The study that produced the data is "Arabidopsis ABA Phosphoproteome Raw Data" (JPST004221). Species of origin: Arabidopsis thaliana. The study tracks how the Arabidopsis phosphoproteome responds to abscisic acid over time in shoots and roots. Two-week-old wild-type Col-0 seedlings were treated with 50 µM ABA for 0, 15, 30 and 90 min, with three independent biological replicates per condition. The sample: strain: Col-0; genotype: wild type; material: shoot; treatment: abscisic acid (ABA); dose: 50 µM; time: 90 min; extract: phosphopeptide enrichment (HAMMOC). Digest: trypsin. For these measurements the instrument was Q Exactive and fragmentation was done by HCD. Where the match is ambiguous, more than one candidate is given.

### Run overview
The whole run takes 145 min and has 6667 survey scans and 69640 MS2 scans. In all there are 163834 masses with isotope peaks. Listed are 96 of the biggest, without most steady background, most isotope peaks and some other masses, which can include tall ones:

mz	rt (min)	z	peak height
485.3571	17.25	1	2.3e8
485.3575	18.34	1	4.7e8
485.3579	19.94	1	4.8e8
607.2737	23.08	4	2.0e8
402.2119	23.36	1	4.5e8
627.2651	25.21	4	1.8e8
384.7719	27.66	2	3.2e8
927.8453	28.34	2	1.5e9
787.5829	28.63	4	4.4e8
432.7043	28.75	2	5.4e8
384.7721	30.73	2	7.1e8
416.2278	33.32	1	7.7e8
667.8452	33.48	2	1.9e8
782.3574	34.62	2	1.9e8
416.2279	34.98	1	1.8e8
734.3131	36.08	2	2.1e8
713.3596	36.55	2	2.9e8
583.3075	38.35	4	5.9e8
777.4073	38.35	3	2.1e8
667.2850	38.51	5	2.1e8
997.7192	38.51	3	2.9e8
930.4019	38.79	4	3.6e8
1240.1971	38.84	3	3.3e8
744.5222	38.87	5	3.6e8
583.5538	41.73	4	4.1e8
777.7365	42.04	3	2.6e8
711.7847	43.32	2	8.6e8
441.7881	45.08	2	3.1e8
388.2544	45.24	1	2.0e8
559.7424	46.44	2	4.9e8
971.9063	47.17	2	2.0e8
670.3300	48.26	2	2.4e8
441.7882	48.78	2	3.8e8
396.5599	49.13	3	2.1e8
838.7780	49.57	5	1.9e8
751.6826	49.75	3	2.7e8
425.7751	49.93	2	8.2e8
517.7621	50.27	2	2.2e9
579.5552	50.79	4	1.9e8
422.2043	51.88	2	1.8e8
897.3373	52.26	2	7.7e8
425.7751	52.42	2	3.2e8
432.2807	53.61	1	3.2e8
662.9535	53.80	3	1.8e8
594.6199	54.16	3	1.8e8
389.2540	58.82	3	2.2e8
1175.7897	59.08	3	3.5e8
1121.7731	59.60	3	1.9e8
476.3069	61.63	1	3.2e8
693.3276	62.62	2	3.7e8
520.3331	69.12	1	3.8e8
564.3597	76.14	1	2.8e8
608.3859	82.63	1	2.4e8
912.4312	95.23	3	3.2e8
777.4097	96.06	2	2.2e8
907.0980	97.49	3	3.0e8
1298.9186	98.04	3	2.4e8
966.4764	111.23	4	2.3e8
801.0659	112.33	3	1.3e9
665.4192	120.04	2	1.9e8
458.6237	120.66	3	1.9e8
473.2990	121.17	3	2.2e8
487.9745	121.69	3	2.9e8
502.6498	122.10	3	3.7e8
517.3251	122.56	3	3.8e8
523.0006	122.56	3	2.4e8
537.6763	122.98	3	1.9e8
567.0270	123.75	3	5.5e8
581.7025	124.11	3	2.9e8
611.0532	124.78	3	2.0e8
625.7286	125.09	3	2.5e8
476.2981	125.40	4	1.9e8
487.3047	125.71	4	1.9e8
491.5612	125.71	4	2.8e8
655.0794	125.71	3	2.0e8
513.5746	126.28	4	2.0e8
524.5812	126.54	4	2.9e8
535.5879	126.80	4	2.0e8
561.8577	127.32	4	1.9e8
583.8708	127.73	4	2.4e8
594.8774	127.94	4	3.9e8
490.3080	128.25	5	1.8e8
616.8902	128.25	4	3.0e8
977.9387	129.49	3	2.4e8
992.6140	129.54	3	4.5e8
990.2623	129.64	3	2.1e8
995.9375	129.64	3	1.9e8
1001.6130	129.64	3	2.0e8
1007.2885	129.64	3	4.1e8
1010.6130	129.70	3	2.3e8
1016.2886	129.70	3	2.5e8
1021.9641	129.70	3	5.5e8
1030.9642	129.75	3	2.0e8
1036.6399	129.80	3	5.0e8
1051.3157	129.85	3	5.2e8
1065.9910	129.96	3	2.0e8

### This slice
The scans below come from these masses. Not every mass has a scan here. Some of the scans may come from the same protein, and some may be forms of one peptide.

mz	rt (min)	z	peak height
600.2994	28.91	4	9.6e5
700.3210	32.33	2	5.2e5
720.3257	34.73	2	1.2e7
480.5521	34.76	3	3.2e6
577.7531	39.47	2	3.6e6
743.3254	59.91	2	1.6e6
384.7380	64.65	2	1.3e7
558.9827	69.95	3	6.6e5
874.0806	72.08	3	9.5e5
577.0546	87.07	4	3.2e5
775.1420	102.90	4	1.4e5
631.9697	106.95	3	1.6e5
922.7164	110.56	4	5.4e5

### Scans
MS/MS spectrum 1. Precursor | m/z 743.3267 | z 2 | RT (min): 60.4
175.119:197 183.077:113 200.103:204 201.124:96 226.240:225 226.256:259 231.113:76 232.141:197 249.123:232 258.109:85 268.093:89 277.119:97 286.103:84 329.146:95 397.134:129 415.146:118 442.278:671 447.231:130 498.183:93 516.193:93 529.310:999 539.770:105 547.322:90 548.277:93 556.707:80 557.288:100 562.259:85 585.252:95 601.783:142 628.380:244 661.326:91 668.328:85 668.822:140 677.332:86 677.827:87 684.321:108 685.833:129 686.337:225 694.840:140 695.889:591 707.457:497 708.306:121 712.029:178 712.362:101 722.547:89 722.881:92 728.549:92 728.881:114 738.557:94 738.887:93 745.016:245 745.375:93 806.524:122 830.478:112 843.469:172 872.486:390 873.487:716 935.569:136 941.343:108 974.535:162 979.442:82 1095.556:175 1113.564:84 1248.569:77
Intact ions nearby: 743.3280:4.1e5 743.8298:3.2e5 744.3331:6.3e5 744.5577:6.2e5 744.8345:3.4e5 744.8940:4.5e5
Proposed peptides: not identified

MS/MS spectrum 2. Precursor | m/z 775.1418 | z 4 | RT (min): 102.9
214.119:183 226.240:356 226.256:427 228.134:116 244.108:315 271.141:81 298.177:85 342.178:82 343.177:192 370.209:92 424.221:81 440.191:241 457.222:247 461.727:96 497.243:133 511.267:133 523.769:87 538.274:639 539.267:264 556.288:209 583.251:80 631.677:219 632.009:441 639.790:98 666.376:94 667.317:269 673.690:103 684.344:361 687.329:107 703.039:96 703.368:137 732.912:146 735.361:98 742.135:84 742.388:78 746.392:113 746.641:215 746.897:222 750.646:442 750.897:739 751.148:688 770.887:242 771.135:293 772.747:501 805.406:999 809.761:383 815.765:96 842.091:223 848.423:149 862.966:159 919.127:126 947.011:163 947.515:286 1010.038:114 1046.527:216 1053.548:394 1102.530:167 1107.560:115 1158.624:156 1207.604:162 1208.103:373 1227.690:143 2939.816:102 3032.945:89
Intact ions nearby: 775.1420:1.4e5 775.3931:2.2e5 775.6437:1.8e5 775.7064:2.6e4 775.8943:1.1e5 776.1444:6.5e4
Proposed peptides:
1. WGVNVQPLSGS[Phospho]PANFHVYTALLKPHER [95%]
From: Serine hydroxymethyltransferase 1, mitochondrial (SHM1, Q9SZJ5)
Fragment annotation:
538.27 y4
1227.69 y10
862.97 y14²⁺
947.01 y16²⁺
631.68 y16³⁺
1102.53 y19²⁺
735.36 y19³⁺
1207.60 y21²⁺
805.41 y21³⁺
919.13 y24³⁺
244.11 b2
343.18 b3
457.22 b4
556.29 b5
684.34 b6
1010.04 y18-H3PO4²⁺
1053.55 y19-H3PO4²⁺
1158.62 y21-H3PO4²⁺
440.19 b4-NH3
539.27 b5-NH3
667.32 b6-NH3
1107.56 b11-H3PO4
750.65 p-H3PO4⁴⁺
770.89 p-NH3⁴⁺
214.12 internal VN
228.13 internal VQ
271.14 internal GVN
298.18 internal PLS
342.18 internal NVQ
370.21 internal GVNV
632.01 y16³⁺ iso1
750.90 p-H3PO4⁴⁺ iso1
751.15 p-H3PO4⁴⁺ iso2
771.14 p-NH3⁴⁺ iso1
947.52 y16²⁺ iso1
1208.10 y21²⁺ iso1

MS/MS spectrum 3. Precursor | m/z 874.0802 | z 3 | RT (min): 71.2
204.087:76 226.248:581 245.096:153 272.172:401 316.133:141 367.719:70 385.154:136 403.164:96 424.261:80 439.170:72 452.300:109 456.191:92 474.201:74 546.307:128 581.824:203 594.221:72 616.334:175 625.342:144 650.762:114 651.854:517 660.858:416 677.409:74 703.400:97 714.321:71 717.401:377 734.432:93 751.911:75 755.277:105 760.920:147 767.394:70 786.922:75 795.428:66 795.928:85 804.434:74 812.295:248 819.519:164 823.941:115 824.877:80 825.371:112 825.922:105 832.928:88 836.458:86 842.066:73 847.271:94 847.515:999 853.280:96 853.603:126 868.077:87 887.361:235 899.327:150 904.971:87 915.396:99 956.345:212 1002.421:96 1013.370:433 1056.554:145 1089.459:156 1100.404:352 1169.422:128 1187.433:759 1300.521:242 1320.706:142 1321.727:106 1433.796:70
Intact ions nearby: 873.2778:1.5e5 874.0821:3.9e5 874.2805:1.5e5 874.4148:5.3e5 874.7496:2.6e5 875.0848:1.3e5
Proposed peptides: unassigned

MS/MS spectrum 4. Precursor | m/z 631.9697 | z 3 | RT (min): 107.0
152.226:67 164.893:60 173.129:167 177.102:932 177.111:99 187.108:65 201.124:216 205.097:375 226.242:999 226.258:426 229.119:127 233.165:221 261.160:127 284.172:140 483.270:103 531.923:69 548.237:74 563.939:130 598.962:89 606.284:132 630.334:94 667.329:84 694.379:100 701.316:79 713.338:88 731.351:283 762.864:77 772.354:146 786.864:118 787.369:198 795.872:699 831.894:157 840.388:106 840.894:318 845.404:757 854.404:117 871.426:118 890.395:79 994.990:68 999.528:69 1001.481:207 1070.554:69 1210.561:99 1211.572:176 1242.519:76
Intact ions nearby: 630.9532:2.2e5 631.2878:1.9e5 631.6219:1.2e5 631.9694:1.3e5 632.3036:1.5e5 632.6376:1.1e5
Proposed peptides:
1. GFVEEDFAKVAEYFDK [99%]
From: Serine hydroxymethyltransferase 1, mitochondrial (SHM1, Q9SZJ5)
Fragment annotation:
701.32 y5
772.35 y6
871.43 y7
1070.55 y9
731.35 y12²⁺
795.87 y13²⁺
845.40 y14²⁺
563.94 y14³⁺
205.10 b2
786.86 y13-H2O²⁺
177.10 a2
201.12 internal VE-CO
229.12 internal VE
787.37 y13-H2O²⁺ iso1

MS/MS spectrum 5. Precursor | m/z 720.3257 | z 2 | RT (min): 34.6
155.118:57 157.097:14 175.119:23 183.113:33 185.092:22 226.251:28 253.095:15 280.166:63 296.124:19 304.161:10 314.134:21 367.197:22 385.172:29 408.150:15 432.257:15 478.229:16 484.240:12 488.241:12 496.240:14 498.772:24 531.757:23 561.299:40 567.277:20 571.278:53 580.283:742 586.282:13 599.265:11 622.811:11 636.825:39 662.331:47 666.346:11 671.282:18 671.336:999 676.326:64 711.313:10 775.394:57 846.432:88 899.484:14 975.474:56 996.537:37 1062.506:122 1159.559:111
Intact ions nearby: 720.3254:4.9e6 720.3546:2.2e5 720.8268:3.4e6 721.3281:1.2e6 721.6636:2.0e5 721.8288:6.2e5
Proposed peptides:
1. S[Phospho]LPSEAVDEKER [99%]
From: Serine hydroxymethyltransferase 1, mitochondrial (SHM1, Q9SZJ5)
Fragment annotation:
175.12 y1
304.16 y2
432.26 y3
561.30 y4
676.33 y5
775.39 y6
846.43 y7
975.47 y8
488.24 y8²⁺
1062.51 y9
531.76 y9²⁺
1159.56 y10
580.28 y10²⁺
636.83 y11²⁺
571.28 y10-H2O²⁺
183.11 b2-H3PO4
280.17 b3-H3PO4
367.20 b4-H3PO4
496.24 b5-H3PO4
567.28 b6-H3PO4
666.35 b7-H3PO4
253.10 a2
671.34 p-H3PO4²⁺
711.31 p-H2O²⁺
157.10 internal PS-CO
185.09 internal PS
296.12 internal PSE-H2O
314.13 internal PSE
385.17 internal PSEA
484.24 internal PSEAV
599.27 internal PSEAVD

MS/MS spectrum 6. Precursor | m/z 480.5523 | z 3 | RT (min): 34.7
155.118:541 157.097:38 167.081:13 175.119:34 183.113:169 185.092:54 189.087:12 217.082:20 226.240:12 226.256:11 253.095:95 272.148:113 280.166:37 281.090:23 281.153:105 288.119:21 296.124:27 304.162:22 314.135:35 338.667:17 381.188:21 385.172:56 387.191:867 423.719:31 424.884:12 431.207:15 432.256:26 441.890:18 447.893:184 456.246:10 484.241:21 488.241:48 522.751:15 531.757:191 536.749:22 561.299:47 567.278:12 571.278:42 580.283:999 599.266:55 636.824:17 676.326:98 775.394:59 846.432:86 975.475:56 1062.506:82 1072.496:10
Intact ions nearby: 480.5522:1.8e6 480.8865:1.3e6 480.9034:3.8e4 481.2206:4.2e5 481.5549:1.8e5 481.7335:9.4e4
Same neutral mass as scan 5, in a different charge state and at about the same time. Shared peaks include that scan's y6, y7, y8, y8²⁺, y9, y9²⁺, y10²⁺ and y11²⁺.
Proposed peptides:
1. S[Phospho]LPSEAVDEKER [99%]
From: Serine hydroxymethyltransferase 1, mitochondrial (SHM1, Q9SZJ5)
Fragment annotation:
175.12 y1
304.16 y2
432.26 y3
561.30 y4
281.15 y4²⁺
676.33 y5
338.67 y5²⁺
775.39 y6
846.43 y7
423.72 y7²⁺
975.48 y8
488.24 y8²⁺
1062.51 y9
531.76 y9²⁺
580.28 y10²⁺
387.19 y10³⁺
636.82 y11²⁺
424.88 y11³⁺
281.09 b2
272.15 y4-H2O²⁺
522.75 y9-H2O²⁺
571.28 y10-H2O²⁺
183.11 b2-H3PO4
280.17 b3-H3PO4
567.28 b6-H3PO4
253.10 a2
447.89 p-H3PO4³⁺
157.10 internal PS-CO
167.08 internal PS-H2O
185.09 internal PS
189.09 internal SE-CO
217.08 internal SE
288.12 internal SEA
296.12 internal PSE-H2O
314.14 internal PSE
385.17 internal PSEA
484.24 internal PSEAV
599.27 internal PSEAVD

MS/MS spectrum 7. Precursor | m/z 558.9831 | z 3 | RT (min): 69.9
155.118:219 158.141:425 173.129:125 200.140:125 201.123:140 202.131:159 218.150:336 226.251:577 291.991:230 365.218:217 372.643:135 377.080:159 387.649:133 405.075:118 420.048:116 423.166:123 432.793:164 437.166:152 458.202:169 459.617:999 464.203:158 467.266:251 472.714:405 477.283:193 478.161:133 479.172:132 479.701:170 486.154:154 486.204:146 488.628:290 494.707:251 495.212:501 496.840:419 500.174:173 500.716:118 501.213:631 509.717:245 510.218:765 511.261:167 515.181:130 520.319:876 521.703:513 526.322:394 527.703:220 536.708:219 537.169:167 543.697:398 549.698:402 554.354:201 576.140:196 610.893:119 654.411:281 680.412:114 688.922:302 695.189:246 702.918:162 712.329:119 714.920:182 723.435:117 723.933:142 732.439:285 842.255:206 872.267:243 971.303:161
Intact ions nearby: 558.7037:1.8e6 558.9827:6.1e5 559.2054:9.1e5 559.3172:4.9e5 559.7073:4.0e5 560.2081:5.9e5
Proposed peptides:
1. LSS[Phospho]SIDKPIRPLIR [95%]
From: Serine hydroxymethyltransferase 1, mitochondrial (SHM1, Q9SZJ5)
Fragment annotation:
432.79 y7²⁺
496.84 y8²⁺
554.35 y9²⁺
610.89 y10²⁺
654.41 y11²⁺
201.12 b2
688.92 y12-H3PO4²⁺
732.44 y13-H3PO4²⁺
173.13 a2
526.32 p-H3PO4³⁺

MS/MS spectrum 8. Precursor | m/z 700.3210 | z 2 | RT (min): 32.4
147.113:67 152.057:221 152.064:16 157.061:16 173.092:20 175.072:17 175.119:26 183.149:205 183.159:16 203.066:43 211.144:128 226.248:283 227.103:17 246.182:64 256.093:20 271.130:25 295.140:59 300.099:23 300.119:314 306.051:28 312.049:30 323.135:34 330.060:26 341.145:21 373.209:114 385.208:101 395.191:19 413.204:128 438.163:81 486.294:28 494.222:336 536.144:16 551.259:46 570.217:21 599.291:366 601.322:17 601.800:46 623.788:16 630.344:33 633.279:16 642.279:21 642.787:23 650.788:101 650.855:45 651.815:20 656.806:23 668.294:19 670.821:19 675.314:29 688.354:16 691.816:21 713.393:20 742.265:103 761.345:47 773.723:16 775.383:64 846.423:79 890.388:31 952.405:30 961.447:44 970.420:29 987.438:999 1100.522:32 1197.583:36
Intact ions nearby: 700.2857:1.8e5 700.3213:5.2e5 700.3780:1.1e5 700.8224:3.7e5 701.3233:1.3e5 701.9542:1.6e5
Proposed peptides:
1. SDPLPENNDGDVK [99%]
From: Protein disulfide isomerase-like 1-3 (PDIL1-3, Q8VX13)
Fragment annotation:
147.11 y1
246.18 y2
761.35 y7
890.39 y8
987.44 y9
494.22 y9²⁺
1100.52 y10
1197.58 y11
599.29 y11²⁺
656.81 y12²⁺
203.07 b2
300.12 b3
413.20 b4
970.42 y9-NH3
395.19 b4-H2O
175.07 a2
385.21 a4
183.15 internal PL-CO
211.14 internal PL
227.10 internal PE
323.14 internal PEN-H2O
341.15 internal PEN
570.22 internal PENND

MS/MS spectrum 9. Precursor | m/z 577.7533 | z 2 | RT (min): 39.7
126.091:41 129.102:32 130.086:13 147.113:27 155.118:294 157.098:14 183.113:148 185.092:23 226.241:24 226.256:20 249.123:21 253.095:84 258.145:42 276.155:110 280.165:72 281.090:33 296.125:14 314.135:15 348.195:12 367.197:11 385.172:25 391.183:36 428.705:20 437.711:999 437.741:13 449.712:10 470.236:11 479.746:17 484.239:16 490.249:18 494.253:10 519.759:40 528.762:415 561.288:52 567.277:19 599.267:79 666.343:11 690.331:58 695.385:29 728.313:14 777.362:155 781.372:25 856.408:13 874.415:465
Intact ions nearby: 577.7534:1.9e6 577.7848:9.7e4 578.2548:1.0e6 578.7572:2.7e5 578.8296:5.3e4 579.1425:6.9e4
Against scan 6, this peptide measures about 285.14 Da lighter. Recurring here: scan 6's b2. Shifted by that mass: that scan's y3 to 147.11 (y1 here), y4 to 276.16 (y2 here), y5 to 391.18 (y3 here), y6 to 490.25 (y4 here), y7 to 561.29 (y5 here).
Proposed peptides:
1. S[Phospho]LPSEAVDEK [99%]
From: Serine hydroxymethyltransferase 1, mitochondrial (SHM1, Q9SZJ5)
Fragment annotation:
147.11 y1
276.16 y2
391.18 y3
490.25 y4
561.29 y5
690.33 y6
777.36 y7
874.42 y8
437.71 y8²⁺
494.25 y9²⁺
281.09 b2
129.10 y1-H2O
130.09 y1-NH3
258.15 y2-H2O
856.41 y8-H2O
428.71 y8-H2O²⁺
183.11 b2-H3PO4
280.17 b3-H3PO4
367.20 b4-H3PO4
567.28 b6-H3PO4
666.34 b7-H3PO4
781.37 b8-H3PO4
253.10 a2
528.76 p-H3PO4²⁺
157.10 internal PS-CO
185.09 internal PS
296.13 internal PSE-H2O
314.14 internal PSE
385.17 internal PSEA
484.24 internal PSEAV
599.27 internal PSEAVD

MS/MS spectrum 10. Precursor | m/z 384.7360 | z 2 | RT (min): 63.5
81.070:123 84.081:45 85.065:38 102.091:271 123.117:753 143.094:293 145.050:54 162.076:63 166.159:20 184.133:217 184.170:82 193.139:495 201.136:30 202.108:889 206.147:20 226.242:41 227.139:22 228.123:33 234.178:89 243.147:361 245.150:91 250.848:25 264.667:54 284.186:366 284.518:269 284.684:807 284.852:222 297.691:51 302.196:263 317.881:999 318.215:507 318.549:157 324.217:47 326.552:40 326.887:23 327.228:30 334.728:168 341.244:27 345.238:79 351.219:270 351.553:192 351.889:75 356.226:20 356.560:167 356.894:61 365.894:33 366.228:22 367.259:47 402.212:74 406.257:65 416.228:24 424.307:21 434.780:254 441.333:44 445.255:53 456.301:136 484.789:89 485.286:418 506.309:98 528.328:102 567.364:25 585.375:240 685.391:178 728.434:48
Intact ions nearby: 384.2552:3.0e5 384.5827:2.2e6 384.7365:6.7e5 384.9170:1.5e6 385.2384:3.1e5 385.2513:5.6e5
Proposed peptides: unidentified

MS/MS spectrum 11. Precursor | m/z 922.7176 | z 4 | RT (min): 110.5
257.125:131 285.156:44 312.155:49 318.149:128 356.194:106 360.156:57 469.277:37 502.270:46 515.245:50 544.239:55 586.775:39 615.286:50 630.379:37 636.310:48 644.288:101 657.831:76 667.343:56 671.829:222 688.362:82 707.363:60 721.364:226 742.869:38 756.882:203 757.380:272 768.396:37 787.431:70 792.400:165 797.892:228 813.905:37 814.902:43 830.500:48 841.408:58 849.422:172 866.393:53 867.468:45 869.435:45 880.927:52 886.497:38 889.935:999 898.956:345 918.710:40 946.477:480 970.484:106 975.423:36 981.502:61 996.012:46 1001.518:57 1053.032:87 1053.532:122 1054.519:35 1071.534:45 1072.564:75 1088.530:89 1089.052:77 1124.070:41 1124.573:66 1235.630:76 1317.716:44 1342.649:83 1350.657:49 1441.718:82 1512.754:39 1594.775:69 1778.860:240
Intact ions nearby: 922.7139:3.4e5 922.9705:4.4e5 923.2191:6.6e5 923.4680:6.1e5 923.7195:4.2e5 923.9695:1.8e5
Proposed peptides:
1. AVM[Oxidation]LADM[Oxidation]AHISGLVAANVIPSPFDYADVVTTTTHK [99%]
From: Serine hydroxymethyltransferase 1, mitochondrial (SHM1, Q9SZJ5)
Fragment annotation:
688.36 y6
787.43 y7
886.50 y8
1001.52 y9
1072.56 y10
1235.63 y11
1350.66 y12
1594.78 y14
797.89 y14²⁺
841.41 y15²⁺
1778.86 y16
889.94 y16²⁺
946.48 y17²⁺
996.01 y18²⁺
1053.03 y19²⁺
1124.07 y21²⁺
318.15 b3
502.27 b5
586.78 b11²⁺
615.29 b12²⁺
1342.65 b13
671.83 b13²⁺
1441.72 b14
721.36 b14²⁺
1512.75 b15
756.88 b15²⁺
792.40 b16²⁺
849.42 b17²⁺
898.96 b18²⁺
285.16 y5-H2O²⁺
880.93 y16-H2O²⁺
257.13 internal AAN
356.19 internal VAAN
360.16 internal PFD
544.24 internal PSPFD
757.38 b15²⁺ iso1
1053.53 y19²⁺ iso1
1124.57 y21²⁺ iso1

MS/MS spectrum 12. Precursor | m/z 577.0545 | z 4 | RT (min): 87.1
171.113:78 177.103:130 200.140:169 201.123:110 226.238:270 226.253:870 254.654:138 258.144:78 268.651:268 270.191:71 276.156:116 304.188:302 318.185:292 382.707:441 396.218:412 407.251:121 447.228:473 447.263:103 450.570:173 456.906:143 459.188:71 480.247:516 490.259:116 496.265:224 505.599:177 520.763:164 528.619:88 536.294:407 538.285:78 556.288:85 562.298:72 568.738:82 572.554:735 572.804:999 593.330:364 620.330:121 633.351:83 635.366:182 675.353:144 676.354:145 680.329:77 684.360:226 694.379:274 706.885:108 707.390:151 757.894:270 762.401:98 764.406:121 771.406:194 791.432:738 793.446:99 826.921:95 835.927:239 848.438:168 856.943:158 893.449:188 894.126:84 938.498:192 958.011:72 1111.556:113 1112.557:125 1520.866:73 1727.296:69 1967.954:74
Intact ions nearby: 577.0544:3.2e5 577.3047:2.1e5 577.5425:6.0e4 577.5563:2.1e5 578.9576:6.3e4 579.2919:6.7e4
Proposed peptides:
1. LRHEVEEFAKQFPTIGFEK [99%]
From: Serine hydroxymethyltransferase 1, mitochondrial (SHM1, Q9SZJ5)
Fragment annotation:
276.16 y2
480.25 y4
593.33 y5
694.38 y6
791.43 y7
396.22 y7²⁺
938.50 y8
633.35 y11²⁺
706.89 y12²⁺
771.41 y13²⁺
835.93 y14²⁺
270.19 b2
407.25 b3
536.29 b4
268.65 b4²⁺
635.37 b5
318.19 b5²⁺
764.41 b6
382.71 b6²⁺
893.45 b7
447.23 b7²⁺
520.76 b8²⁺
1111.56 b9
620.33 b10²⁺
684.36 b11²⁺
757.89 b12²⁺
505.60 b12³⁺
856.94 b14²⁺
258.14 y2-H2O
762.40 y13-H2O²⁺
826.92 y14-H2O²⁺
675.35 b11-H2O²⁺
848.44 b14-NH3²⁺
572.55 p-H2O⁴⁺
572.80 p-NH3⁴⁺
171.11 internal IG
200.14 internal AK
707.39 y12²⁺ iso1
1112.56 b9 iso1

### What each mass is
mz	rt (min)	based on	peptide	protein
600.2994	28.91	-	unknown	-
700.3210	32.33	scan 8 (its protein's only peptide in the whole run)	SDPLPENNDGDVK	PDIL1-3 (rests on one peptide)
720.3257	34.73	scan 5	S[Phospho]LPSEAVDEKER	SHM1
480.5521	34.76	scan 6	S[Phospho]LPSEAVDEKER	SHM1
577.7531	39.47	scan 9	S[Phospho]LPSEAVDEK	SHM1
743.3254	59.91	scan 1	unknown	-
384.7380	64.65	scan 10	unknown	-
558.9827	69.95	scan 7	LSS[Phospho]SIDKPIRPLIR	SHM1
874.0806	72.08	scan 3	unknown	-
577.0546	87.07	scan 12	LRHEVEEFAKQFPTIGFEK	SHM1
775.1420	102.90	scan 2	WGVNVQPLSGS[Phospho]PANFHVYTALLKPHER	SHM1
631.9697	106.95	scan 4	GFVEEDFAKVAEYFDK	SHM1
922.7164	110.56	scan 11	AVM[Oxidation]LADM[Oxidation]AHISGLVAANVIPSPFDYADVVTTTTHK	SHM1

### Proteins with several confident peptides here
- Scans 2, 4, 5, 6, 7, 9, 11 and 12: 7 peptides of Serine hydroxymethyltransferase 1, mitochondrial (SHM1, Q9SZJ5). These scans cover residues 10-23, 31-42, 140-166, 252-286, 440-455 and 492-510 of its 517 residues.